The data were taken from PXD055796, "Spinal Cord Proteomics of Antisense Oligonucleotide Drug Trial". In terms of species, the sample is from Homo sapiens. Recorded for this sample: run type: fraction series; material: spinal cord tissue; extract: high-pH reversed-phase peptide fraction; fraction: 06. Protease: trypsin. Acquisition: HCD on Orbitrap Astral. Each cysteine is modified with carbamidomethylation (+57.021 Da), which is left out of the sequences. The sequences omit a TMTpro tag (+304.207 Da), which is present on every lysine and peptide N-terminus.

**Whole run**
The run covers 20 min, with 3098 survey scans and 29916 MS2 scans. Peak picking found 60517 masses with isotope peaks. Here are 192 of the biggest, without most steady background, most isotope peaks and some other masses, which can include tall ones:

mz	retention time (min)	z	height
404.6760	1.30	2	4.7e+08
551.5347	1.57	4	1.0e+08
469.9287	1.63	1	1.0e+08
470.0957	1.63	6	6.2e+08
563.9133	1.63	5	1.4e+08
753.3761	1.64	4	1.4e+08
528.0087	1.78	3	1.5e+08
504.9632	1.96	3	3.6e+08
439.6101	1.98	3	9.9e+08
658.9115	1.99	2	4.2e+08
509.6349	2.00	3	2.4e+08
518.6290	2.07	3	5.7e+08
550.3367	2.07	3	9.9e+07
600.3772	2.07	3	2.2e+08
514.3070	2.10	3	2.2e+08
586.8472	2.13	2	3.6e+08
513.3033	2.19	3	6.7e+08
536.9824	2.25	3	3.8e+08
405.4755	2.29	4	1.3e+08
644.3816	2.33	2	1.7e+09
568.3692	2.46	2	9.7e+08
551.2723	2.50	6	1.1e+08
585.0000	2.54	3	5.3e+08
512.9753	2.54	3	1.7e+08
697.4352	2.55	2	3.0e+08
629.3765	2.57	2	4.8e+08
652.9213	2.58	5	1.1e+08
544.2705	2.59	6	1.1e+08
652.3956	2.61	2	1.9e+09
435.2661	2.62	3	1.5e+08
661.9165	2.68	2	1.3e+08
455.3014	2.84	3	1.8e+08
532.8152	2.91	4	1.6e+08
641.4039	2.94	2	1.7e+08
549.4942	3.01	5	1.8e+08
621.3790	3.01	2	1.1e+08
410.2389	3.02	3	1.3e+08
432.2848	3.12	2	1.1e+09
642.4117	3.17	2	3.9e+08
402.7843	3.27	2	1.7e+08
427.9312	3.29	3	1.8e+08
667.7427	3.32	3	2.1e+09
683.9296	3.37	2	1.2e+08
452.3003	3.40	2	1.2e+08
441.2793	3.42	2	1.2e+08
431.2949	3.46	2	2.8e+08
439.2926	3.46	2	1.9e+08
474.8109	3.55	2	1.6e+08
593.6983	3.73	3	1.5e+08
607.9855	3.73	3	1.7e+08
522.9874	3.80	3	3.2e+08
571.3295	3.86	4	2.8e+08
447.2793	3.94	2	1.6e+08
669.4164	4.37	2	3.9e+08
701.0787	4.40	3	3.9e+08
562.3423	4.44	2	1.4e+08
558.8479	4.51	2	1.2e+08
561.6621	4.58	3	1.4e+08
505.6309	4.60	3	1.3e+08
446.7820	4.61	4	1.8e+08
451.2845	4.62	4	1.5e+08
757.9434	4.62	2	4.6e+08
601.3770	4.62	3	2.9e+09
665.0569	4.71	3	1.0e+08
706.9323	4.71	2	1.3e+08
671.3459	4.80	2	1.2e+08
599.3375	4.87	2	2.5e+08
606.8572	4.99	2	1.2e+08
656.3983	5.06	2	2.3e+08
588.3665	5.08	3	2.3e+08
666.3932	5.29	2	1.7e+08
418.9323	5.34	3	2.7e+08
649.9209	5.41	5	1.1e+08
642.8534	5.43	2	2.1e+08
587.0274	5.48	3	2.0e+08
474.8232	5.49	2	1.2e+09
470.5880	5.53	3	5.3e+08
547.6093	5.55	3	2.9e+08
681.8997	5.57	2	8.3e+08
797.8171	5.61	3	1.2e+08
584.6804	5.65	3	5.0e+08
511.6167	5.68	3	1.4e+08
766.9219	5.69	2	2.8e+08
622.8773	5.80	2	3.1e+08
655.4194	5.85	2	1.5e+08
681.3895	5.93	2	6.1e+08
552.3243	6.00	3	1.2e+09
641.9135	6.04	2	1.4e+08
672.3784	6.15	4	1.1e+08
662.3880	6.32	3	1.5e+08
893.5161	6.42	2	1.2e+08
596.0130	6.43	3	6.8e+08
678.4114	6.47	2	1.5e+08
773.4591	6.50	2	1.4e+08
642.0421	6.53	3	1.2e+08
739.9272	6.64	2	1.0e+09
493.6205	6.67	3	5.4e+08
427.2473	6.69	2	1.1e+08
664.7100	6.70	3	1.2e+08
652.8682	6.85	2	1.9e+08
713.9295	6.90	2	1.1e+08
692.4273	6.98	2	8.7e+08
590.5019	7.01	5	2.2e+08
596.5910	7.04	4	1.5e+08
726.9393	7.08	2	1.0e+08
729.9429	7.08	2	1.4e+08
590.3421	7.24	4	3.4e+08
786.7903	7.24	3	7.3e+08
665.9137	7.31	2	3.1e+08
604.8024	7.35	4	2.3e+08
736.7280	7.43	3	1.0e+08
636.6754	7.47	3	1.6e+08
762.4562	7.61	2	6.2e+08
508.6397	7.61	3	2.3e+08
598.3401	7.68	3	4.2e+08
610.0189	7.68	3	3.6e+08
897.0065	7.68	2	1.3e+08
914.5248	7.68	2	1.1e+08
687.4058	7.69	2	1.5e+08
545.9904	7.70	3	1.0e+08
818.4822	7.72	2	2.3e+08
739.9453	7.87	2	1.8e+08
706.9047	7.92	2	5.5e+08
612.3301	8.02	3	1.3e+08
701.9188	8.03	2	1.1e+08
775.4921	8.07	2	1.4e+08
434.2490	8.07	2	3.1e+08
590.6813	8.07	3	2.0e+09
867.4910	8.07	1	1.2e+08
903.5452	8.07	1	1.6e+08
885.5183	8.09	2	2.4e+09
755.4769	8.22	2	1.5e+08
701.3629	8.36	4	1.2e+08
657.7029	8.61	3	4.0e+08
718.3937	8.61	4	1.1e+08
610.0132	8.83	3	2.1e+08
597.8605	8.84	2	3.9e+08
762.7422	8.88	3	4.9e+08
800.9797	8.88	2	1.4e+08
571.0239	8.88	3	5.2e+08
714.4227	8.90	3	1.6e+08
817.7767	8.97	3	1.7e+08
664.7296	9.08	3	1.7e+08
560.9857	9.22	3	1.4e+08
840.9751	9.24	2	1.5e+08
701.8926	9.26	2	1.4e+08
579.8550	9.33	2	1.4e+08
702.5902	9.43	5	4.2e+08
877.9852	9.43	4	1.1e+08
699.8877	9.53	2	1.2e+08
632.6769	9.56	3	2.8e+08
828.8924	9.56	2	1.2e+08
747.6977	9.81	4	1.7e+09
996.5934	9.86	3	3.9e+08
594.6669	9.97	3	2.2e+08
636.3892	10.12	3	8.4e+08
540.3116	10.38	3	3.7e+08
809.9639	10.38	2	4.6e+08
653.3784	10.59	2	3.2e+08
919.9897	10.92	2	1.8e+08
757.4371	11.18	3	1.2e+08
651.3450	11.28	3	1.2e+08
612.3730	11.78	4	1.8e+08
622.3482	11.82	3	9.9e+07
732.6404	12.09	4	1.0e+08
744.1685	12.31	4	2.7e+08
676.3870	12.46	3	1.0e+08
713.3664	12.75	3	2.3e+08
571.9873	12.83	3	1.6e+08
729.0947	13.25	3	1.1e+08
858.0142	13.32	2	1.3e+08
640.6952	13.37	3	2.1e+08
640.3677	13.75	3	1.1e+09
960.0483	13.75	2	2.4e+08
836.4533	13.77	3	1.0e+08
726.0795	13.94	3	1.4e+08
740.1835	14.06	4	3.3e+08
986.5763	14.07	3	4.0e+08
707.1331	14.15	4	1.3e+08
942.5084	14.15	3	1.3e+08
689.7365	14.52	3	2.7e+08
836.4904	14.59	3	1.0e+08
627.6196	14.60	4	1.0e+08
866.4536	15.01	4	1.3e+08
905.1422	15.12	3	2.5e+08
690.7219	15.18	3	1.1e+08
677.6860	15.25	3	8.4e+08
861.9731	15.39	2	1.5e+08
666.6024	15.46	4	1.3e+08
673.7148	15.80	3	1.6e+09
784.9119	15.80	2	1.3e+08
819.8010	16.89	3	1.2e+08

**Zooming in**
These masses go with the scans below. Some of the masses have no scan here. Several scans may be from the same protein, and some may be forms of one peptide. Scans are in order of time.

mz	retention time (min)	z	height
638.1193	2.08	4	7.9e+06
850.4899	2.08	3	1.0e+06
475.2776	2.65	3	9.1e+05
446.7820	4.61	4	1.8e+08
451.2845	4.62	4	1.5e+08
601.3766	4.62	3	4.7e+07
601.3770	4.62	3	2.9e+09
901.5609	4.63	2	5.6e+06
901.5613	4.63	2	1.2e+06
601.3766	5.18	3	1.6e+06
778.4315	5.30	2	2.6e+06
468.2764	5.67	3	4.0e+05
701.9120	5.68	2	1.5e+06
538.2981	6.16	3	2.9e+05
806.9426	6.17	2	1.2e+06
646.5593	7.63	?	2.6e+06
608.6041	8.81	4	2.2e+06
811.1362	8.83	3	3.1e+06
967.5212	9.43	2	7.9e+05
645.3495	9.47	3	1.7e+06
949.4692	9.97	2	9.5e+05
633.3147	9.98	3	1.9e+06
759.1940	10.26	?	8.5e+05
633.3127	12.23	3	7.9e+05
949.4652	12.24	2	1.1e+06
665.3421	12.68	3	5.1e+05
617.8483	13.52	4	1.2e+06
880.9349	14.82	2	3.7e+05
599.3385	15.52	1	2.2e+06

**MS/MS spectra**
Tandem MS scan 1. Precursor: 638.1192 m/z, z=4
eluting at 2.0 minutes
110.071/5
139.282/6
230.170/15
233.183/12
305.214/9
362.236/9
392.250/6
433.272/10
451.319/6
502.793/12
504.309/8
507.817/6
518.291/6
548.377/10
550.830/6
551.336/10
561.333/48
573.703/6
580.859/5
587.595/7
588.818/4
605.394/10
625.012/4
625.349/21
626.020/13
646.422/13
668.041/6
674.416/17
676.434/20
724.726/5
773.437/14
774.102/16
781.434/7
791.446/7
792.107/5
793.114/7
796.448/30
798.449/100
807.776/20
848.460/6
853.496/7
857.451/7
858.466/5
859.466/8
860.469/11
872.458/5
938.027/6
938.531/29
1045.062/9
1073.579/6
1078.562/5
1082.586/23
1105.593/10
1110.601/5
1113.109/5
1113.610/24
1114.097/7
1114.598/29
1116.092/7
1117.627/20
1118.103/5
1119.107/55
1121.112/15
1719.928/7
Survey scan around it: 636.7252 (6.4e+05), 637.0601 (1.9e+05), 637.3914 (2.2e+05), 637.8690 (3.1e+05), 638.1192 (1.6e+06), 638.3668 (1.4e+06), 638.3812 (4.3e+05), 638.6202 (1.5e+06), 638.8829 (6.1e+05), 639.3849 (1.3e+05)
Putative peptide: GAAGLP[Oxidation]GPKGDRGDAGPK
P(correct): 0.70
Source protein: Collagen alpha-1(I) chain (COL1A1, P02452), if the peptide is right
Identified fragments: 305.214 is cleaved tag; 362.236 is b1; 433.272 is b2; 451.319 is y1; 502.793 is y7++; 504.309 is b3; 548.377 is y2; 561.333 is b4; 588.818 is y9++; 605.394 is y3; 625.349 is b14+++; 626.020 is y13+++; 646.422 is a5; 668.041 is b16+++; 674.416 is b5; 676.434 is y4; 773.437 is b11++; 796.448 is y10-NH3++; 853.496 is y11++; 938.531 is y13++

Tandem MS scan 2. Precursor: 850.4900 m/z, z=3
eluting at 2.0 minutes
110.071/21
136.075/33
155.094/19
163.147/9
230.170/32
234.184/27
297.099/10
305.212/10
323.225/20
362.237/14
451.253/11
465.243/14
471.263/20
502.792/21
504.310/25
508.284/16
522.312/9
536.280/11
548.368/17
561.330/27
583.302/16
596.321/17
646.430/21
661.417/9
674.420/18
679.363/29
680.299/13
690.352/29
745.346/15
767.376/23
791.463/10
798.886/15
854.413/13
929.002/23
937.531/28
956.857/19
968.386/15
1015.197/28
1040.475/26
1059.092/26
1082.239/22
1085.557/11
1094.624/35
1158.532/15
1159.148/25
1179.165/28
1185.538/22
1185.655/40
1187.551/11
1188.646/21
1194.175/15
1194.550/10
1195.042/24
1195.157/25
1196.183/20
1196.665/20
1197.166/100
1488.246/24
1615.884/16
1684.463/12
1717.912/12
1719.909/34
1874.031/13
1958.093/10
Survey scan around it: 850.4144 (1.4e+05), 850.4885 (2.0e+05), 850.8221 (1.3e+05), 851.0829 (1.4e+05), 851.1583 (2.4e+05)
Putative peptide: GAAGLP[Oxidation]GPKGDRGDAGPK
P(correct): 0.65
Source protein: Collagen alpha-1(I) chain (COL1A1, P02452), if the peptide is right
Identified fragments: 305.212 is cleaved tag; 362.237 is b1; 502.792 is y7++; 504.310 is b3; 548.368 is y2; 561.330 is b4; 674.420 is b5; 791.463 is y5; 929.002 is b14-NH3++; 937.531 is b14++; 1059.092 is y16++; 1094.624 is y17++; 1874.031 is b14

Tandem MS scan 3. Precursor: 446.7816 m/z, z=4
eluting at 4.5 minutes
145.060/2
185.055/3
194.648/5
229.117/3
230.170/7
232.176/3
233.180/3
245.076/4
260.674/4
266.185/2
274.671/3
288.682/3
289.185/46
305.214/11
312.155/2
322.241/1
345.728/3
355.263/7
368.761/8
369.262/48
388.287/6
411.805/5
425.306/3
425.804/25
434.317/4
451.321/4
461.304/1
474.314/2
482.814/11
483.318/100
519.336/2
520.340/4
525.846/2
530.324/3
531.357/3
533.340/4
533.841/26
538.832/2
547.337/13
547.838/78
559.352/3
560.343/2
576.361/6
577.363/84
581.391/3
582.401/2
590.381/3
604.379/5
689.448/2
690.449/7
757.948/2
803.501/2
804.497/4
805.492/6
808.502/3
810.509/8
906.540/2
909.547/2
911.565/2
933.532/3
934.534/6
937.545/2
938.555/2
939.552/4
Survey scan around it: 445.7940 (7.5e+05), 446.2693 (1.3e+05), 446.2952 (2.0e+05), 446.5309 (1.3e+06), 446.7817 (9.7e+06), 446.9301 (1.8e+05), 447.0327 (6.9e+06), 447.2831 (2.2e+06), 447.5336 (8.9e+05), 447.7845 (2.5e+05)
Putative peptide: KLDELGS[Dehydrated]K
P(correct): 0.90
Source protein: Claudin-11 (CLDN11, O75508)
Identified fragments: 229.117 is int. LD; 245.076 is int. DE; 260.674 is y2++; 289.185 is y3++; 305.214 is cleaved tag; 345.728 is y4++; 369.262 is b1++; 425.804 is b2++; 451.321 is y1; 474.314 is b3-H2O++; 483.318 is b3++; 520.340 is y2; 538.832 is b4-H2O++; 547.838 is b4++; 559.352 is y3-H2O; 577.363 is y3; 604.379 is b5++; 690.449 is y4

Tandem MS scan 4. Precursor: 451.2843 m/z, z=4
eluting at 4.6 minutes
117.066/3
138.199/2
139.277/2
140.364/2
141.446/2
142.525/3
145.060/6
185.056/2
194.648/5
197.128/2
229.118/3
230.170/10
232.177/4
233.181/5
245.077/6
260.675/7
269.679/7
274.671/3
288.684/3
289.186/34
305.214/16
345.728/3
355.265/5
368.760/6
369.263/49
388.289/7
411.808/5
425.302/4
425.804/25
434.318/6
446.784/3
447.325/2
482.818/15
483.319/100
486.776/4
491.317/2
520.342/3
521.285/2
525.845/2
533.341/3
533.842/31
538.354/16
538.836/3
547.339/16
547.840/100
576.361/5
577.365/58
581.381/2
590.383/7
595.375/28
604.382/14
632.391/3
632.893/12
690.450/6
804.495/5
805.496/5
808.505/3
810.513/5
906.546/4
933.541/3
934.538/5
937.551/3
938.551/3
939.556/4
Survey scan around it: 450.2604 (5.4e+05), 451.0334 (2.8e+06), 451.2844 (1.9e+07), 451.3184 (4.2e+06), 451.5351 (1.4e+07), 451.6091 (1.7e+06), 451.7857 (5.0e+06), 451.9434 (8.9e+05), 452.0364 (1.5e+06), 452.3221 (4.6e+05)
Relative to scan 3, this peptide measures about 18.01 Da heavier. Shared peaks include that scan's b1++, b2++, b3++, b4++ and b5++. Moved by the same mass, divided by the ion's charge: scan 3's y2 to 538.354, y2++ to 269.679, y3 to 595.375.
Putative peptide: KLDELGSK
P(correct): 0.98
Source protein: Claudin-11 (CLDN11, O75508)
Identified fragments: 117.066 is int. GS-CO; 145.060 is int. GS; 229.118 is int. LD; 245.077 is int. DE; 260.675 is y2-H2O++; 269.679 is y2++; 289.186 is y3-H2O++; 305.214 is cleaved tag; 345.728 is y4-H2O++; 369.263 is b1++; 425.804 is b2++; 446.784 is precursor-H2O++++; 483.319 is b3++; 520.342 is y2-H2O; 538.354 is y2; 538.836 is b4-H2O++; 547.840 is b4++; 577.365 is y3-H2O; 595.375 is y3; 604.382 is b5++; 632.893 is b6++; 690.450 is y4-H2O

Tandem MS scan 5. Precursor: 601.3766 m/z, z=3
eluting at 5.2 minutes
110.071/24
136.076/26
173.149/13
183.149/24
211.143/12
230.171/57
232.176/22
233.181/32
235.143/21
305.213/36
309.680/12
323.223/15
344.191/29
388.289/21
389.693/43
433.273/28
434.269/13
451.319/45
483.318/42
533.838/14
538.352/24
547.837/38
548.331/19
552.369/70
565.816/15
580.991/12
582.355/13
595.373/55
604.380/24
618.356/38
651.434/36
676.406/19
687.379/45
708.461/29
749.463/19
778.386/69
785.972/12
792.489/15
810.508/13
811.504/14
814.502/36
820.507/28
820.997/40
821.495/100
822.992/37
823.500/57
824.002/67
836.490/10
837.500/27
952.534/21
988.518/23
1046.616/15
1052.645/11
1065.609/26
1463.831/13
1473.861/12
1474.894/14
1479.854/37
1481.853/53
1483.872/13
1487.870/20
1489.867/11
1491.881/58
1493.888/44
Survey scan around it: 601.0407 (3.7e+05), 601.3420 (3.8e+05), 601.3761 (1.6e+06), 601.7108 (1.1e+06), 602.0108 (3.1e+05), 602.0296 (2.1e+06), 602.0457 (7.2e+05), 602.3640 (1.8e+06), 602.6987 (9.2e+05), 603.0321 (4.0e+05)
The same neutral mass as scan 4, at another charge. Shared peaks include that scan's b3++, b4++, b5++, y2 and y3.
Putative peptide: KLDELGSK
P(correct): 0.99
Source protein: Claudin-11 (CLDN11, O75508)
Identified fragments: 305.213 is cleaved tag; 451.319 is y1; 483.318 is b3++; 538.352 is y2; 547.837 is b4++; 595.373 is y3; 604.380 is b5++; 676.406 is b7++; 708.461 is y4; 837.500 is y5; 952.534 is y6; 1065.609 is y7
Apparently also in the isolation window: QANCPLYVTK, 3+, precursor 601.34. Ions: 552.369 is y2; 618.356 is b3; 651.434 is y3; 778.386 is b4; 814.502 is y4; 988.518 is b6

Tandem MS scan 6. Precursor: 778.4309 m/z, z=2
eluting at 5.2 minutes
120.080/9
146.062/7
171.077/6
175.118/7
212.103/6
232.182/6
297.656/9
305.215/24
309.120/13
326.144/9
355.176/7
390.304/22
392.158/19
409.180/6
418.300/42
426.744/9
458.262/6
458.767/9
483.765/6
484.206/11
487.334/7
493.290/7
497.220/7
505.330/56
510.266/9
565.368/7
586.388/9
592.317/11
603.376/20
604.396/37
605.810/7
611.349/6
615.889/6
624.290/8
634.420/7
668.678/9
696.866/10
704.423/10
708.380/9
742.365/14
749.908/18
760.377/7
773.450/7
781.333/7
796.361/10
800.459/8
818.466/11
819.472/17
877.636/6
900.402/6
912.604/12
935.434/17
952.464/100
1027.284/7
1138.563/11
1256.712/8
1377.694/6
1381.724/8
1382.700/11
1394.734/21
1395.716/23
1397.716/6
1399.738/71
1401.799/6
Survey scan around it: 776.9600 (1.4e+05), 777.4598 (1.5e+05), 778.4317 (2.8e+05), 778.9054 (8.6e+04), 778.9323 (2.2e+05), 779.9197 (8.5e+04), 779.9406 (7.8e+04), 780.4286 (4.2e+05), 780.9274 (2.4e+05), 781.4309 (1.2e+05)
Putative peptide: ISVPGPMGPSGPR
P(correct): 0.50
Source protein: Collagen alpha-1(I) chain (COL1A1, P02452), if the peptide is right
Identified fragments: 175.118 is y1; 305.215 is cleaved tag; 390.304 is a1; 418.300 is b1; 505.330 is b2; 586.388 is b3-H2O; 604.396 is b3; 935.434 is y10-NH3; 952.464 is y10; 1138.563 is y12

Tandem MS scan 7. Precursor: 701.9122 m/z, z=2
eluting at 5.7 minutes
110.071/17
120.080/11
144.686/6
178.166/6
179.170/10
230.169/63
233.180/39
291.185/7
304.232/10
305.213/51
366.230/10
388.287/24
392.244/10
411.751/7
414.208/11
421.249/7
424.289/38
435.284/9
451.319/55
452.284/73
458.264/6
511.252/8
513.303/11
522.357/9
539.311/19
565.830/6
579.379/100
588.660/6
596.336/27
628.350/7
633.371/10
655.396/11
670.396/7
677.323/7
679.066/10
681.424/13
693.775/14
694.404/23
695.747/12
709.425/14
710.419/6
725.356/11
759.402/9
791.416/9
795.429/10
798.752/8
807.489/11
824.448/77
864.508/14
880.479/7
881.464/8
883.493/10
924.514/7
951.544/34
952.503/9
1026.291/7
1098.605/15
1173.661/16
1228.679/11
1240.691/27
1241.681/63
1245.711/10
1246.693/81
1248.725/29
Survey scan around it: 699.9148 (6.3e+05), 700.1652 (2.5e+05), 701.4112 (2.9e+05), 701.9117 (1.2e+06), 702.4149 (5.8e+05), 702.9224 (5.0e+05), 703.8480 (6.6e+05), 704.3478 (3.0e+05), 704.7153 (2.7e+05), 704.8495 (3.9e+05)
Putative peptide: FSGLDGAK
P(correct): 0.99
Source protein: Collagen alpha-1(I) chain (COL1A1, P02452)
Identified fragments: 120.080 is Imm-F; 305.213 is cleaved tag; 424.289 is a1; 451.319 is y1; 452.284 is b1; 522.357 is y2; 539.311 is b2; 579.379 is y3; 596.336 is b3; 681.424 is a4; 694.404 is y4; 709.425 is b4; 807.489 is y5; 824.448 is b5; 864.508 is y6; 881.464 is b6; 924.514 is a7; 951.544 is y7; 952.503 is b7

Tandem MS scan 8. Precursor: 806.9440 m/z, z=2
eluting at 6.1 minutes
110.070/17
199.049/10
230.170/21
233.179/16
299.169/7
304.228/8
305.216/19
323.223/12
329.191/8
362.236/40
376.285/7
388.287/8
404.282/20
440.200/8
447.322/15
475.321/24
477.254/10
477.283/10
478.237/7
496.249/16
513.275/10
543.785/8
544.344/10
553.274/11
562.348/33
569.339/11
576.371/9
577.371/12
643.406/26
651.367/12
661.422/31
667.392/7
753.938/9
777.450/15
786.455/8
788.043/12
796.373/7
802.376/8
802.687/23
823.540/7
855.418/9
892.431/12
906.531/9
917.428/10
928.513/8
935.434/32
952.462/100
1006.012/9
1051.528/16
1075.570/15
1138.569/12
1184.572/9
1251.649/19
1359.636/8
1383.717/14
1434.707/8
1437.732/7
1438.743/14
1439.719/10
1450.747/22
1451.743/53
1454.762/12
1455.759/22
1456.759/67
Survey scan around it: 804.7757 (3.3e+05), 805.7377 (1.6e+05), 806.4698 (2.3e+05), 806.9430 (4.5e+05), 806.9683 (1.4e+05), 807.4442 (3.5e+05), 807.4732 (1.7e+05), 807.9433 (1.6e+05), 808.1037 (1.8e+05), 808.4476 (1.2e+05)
Putative peptide: GISVPGPMGPSGPR
P(correct): 0.99
Source protein: Collagen alpha-1(I) chain (COL1A1, P02452)
Identified fragments: 305.216 is cleaved tag; 329.191 is y3; 362.236 is b1; 447.322 is a2; 475.321 is b2; 496.249 is y5-NH3; 513.275 is y5; 544.344 is b3-H2O; 553.274 is y6-NH3; 562.348 is b3; 643.406 is b4-H2O; 661.422 is b4; 855.418 is y9; 935.434 is y10-NH3; 952.462 is y10; 1051.528 is y11; 1138.569 is y12; 1251.649 is y13; 1438.743 is b13

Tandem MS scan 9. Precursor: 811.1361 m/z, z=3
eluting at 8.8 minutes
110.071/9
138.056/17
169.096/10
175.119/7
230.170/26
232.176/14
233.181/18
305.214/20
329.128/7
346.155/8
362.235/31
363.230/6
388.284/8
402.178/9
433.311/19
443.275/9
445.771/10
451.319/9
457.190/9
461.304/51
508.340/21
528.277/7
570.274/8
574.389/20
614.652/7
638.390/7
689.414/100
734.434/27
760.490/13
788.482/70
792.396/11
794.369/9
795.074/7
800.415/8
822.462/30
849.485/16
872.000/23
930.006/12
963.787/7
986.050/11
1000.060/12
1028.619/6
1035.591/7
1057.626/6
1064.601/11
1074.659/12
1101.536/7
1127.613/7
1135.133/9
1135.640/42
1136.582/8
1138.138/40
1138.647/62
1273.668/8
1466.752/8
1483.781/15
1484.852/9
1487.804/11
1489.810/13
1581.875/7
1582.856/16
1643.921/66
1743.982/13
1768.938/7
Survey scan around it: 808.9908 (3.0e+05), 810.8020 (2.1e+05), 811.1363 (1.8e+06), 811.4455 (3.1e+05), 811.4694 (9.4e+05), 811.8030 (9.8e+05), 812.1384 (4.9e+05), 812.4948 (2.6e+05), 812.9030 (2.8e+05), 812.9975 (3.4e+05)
Putative peptide: GVLDVPACQIAIRPEGK
P(correct): 0.99
Source protein: 1-phosphatidylinositol 4,5-bisphosphate phosphodiesterase gamma-1 (PLCG1, P19174)
Identified fragments: 169.096 is int. PA; 305.214 is cleaved tag; 329.128 is int. PAC; 362.235 is b1; 402.178 is int. CQI; 433.311 is a2; 445.771 is y5++; 451.319 is y1; 461.304 is b2; 508.340 is y2; 570.274 is int. PACQI; 574.389 is b3; 689.414 is b4; 734.434 is y4; 760.490 is a5; 788.482 is b5; 822.462 is y12++; 849.485 is b13++; 872.000 is y13++; 986.050 is y15++; 1035.591 is y16++; 1057.626 is y7-NH3; 1074.659 is y7; 1643.921 is y12

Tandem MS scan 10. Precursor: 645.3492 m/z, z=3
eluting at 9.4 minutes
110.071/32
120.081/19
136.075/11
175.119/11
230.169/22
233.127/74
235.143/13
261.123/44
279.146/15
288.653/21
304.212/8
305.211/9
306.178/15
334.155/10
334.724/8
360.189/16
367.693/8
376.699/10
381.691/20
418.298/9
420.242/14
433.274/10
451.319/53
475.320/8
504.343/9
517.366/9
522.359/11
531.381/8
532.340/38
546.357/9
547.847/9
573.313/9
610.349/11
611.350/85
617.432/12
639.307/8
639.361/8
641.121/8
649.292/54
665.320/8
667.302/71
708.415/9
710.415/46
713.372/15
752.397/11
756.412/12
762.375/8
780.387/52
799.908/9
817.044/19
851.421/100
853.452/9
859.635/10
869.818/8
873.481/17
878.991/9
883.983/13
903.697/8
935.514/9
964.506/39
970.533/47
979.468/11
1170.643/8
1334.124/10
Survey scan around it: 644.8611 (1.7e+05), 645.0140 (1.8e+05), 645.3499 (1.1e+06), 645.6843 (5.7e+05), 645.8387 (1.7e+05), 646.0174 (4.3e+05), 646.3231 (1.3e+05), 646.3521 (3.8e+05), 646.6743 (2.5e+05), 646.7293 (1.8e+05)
Putative peptide: DCSIALPYVCK
P(correct): 0.99
Source protein: C-type mannose receptor 2 (MRC2, Q9UBG0)
Identified fragments: 136.075 is Imm-Y; 233.127 is int. PY-CO; 261.123 is int. PY; 305.211 is cleaved tag; 306.178 is y2++; 360.189 is int. PYV; 420.242 is b1; 451.319 is y1; 611.350 is y2; 639.307 is a3; 649.292 is b3-H2O; 667.302 is b3; 710.415 is y3; 762.375 is b4-H2O; 780.387 is b4; 851.421 is b5; 873.481 is y4; 964.506 is b6; 970.533 is y5

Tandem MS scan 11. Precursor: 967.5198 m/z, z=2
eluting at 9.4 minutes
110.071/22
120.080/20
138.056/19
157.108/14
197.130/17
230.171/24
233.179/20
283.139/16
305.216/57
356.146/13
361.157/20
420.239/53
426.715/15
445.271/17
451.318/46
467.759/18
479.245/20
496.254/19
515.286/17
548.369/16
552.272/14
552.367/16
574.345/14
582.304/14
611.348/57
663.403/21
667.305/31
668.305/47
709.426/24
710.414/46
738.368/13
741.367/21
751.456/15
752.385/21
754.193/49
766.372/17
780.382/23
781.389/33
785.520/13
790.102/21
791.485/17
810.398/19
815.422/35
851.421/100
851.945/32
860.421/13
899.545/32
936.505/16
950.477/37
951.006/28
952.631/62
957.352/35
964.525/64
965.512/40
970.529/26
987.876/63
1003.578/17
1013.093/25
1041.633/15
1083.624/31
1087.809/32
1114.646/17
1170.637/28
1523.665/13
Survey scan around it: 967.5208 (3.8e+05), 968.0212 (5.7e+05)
Same neutral mass as scan 10, at another charge and at about the same time. Shared peaks include that scan's b1, b3, b4, b5, y1, y2, y3 and y5.
Putative peptide: DCSIALPYVCK
P(correct): 0.99
Source protein: C-type mannose receptor 2 (MRC2, Q9UBG0)
Identified fragments: 305.216 is cleaved tag; 420.239 is b1; 451.318 is y1; 552.272 is a2; 611.348 is y2; 667.305 is b3; 710.414 is y3; 752.385 is a4; 780.382 is b4; 851.421 is b5; 970.529 is y5; 1083.624 is y6

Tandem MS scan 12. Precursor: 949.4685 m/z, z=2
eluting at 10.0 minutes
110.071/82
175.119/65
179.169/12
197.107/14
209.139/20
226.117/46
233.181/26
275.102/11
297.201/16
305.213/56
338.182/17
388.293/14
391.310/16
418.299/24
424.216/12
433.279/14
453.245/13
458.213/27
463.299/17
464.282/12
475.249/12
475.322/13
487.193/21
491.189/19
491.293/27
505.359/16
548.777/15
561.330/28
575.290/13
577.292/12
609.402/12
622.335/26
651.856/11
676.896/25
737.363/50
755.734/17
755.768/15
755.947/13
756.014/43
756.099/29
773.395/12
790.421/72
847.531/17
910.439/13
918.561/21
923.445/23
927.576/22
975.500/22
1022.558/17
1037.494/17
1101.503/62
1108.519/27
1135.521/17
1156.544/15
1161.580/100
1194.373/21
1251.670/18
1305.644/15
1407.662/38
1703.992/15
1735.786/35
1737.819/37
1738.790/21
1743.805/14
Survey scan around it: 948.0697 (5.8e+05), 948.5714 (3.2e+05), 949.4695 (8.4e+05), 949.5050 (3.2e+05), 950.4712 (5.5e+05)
Putative peptide: WMDWNAPQVQYR
P(correct): 0.99
Source protein: Neural cell adhesion molecule L1 (L1CAM, P32004)
Identified fragments: 175.119 is y1; 305.213 is cleaved tag; 338.182 is y2; 453.245 is int. PQVQ; 463.299 is a1; 487.193 is int. DWNA; 491.293 is b1; 622.335 is b2; 737.363 is b3; 773.395 is y6-NH3; 790.421 is y6; 923.445 is b4; 975.500 is y8; 1037.494 is b5; 1108.519 is b6; 1161.580 is y9; 1407.662 is y11

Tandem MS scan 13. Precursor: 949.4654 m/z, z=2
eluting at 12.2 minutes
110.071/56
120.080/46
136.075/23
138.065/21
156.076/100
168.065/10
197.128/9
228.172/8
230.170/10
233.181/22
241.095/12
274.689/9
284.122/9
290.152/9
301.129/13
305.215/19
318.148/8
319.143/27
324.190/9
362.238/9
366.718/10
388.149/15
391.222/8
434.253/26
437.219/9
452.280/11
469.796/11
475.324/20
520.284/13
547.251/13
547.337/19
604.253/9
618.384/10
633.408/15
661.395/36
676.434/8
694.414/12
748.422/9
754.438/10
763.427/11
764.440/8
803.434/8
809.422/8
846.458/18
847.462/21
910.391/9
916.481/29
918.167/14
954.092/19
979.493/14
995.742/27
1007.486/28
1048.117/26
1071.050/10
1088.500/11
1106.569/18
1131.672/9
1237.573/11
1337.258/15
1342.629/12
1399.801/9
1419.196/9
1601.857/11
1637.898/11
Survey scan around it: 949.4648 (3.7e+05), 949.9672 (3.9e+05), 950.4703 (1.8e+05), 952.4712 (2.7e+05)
Putative peptide: GLWADCVMATGLYH
P(correct): 0.99
Source protein: Claudin-11 (CLDN11, O75508)
Identified fragments: 110.071 is Imm-H; 136.075 is Imm-Y; 156.076 is y1; 301.129 is y2-H2O; 305.215 is cleaved tag; 319.143 is y2; 362.238 is b1; 437.219 is y8-H2O++; 475.324 is b2; 633.408 is a3; 661.395 is b3; 847.462 is b5; 1007.486 is b6; 1106.569 is b7

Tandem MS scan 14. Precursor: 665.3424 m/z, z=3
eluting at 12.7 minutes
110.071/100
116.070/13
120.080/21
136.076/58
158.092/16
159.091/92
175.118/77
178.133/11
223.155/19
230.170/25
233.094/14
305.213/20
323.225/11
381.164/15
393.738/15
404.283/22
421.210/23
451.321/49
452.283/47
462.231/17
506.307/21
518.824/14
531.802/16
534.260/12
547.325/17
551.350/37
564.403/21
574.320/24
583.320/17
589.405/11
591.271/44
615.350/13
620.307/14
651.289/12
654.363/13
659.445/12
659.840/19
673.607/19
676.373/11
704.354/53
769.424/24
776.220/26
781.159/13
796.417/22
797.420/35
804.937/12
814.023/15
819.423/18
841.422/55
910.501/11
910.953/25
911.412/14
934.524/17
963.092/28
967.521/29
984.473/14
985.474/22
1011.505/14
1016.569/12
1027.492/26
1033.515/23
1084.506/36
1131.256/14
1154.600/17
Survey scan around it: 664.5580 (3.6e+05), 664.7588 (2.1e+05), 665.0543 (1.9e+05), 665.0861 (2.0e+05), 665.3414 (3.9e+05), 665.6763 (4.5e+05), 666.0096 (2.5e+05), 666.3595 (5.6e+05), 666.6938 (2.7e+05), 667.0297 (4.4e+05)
Putative peptide: FVDMLGWHLETADR
P(correct): 0.99
Source protein: Laminin subunit alpha-3 (LAMA3, Q16787)
Identified fragments: 110.071 is Imm-H; 120.080 is Imm-F; 158.092 is y1-NH3; 159.091 is Imm-W; 175.118 is y1; 305.213 is cleaved tag; 381.164 is int. GWH; 421.210 is y7++; 452.283 is b1; 462.231 is y4; 551.350 is b2; 591.271 is y5; 704.354 is y6; 769.424 is a4; 797.420 is b4; 841.422 is y7; 910.501 is b5; 967.521 is b6; 1027.492 is y8; 1084.506 is y9

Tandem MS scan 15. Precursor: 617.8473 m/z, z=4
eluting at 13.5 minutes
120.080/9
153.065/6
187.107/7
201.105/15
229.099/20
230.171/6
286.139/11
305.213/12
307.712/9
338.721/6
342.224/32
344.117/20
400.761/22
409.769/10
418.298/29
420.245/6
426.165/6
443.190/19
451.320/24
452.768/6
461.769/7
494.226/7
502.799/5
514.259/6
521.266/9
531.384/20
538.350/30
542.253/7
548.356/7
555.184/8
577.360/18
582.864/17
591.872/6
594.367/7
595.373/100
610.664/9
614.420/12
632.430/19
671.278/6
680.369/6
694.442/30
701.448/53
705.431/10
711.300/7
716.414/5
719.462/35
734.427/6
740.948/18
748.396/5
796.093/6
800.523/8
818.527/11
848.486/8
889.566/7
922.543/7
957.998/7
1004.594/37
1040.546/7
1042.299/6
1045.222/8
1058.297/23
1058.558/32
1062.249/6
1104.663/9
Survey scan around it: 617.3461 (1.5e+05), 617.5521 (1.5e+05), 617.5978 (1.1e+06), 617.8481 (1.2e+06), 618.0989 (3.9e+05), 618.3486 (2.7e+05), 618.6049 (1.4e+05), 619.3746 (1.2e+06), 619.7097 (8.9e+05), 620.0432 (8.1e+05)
Putative peptide: no peptide assigned

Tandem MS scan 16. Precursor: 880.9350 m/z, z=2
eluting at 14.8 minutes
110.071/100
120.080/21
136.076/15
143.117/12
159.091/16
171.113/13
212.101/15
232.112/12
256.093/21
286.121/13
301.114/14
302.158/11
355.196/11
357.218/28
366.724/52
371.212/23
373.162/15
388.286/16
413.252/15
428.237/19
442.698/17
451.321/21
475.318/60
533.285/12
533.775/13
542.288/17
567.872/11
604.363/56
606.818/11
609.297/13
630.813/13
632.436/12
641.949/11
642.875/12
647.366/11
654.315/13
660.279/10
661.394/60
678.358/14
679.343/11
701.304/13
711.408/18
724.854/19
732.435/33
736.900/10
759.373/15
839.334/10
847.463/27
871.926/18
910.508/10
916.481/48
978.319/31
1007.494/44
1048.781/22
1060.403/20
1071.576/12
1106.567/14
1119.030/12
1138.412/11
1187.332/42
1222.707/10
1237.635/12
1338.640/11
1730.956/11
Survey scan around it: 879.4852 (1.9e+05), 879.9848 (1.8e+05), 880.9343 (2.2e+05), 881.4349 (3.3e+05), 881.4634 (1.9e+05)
Compared with scan 13, this peptide measures about 137.06 Da lighter. The peaks in common include scan 13's b2, b3, b5, b6 and b7.
Putative peptide: GLWADCVMATGLY
P(correct): 0.99
Source protein: Claudin-11 (CLDN11, O75508)
Identified fragments: 136.076 is Imm-Y; 159.091 is Imm-W; 475.318 is b2; 661.394 is b3; 732.435 is b4; 847.463 is b5; 871.926 is precursor-H2O++; 1007.494 is b6; 1106.567 is b7

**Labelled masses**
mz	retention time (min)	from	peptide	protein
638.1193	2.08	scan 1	GAAGLP[Oxidation]GPKGDRGDAGPK (uncertain)	COL1A1, if the peptide is right
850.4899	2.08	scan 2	GAAGLP[Oxidation]GPKGDRGDAGPK (uncertain)	COL1A1, if the peptide is right
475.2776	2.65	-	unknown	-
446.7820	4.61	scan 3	KLDELGS[Dehydrated]K	CLDN11
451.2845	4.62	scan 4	KLDELGSK	CLDN11
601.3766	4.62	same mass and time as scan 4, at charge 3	KLDELGSK	CLDN11
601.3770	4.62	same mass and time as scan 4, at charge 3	KLDELGSK	CLDN11
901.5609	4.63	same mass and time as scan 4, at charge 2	KLDELGSK	CLDN11
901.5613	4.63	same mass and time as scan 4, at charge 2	KLDELGSK	CLDN11
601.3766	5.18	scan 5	KLDELGSK	CLDN11
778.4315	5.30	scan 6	ISVPGPMGPSGPR (only a guess)	COL1A1, if the peptide is right
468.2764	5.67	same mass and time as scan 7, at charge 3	FSGLDGAK	COL1A1
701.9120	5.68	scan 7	FSGLDGAK	COL1A1
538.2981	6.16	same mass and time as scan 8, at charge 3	GISVPGPMGPSGPR	COL1A1
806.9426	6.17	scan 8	GISVPGPMGPSGPR	COL1A1
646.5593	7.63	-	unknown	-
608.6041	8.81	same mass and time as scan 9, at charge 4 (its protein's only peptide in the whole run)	GVLDVPACQIAIRPEGK	PLCG1 (rests on one peptide)
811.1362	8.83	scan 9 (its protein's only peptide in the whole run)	GVLDVPACQIAIRPEGK	PLCG1 (rests on one peptide)
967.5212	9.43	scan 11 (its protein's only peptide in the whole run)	DCSIALPYVCK	MRC2 (rests on one peptide)
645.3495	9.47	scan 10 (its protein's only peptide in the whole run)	DCSIALPYVCK	MRC2 (rests on one peptide)
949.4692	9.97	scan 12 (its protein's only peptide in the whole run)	WMDWNAPQVQYR	L1CAM (rests on one peptide)
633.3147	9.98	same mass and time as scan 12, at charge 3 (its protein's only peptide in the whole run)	WMDWNAPQVQYR	L1CAM (rests on one peptide)
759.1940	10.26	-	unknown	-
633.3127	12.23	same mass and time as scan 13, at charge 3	GLWADCVMATGLYH	CLDN11
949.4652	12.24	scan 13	GLWADCVMATGLYH	CLDN11
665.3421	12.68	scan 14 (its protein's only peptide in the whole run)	FVDMLGWHLETADR	LAMA3 (rests on one peptide)
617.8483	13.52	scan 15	unknown	-
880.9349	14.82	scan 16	GLWADCVMATGLY	CLDN11
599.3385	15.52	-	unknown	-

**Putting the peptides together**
- Scans 3, 4, 5, 13 and 16: 3 peptides of Claudin-11 (CLDN11, O75508). These scans cover residues 43-64 of its 207 residues.
- Scans 7 and 8: 2 peptides of Collagen alpha-1(I) chain (COL1A1, P02452). These scans cover residues 174-187 and 270-277 of its 1464 residues. Scans 1, 2 and 6 may belong here too.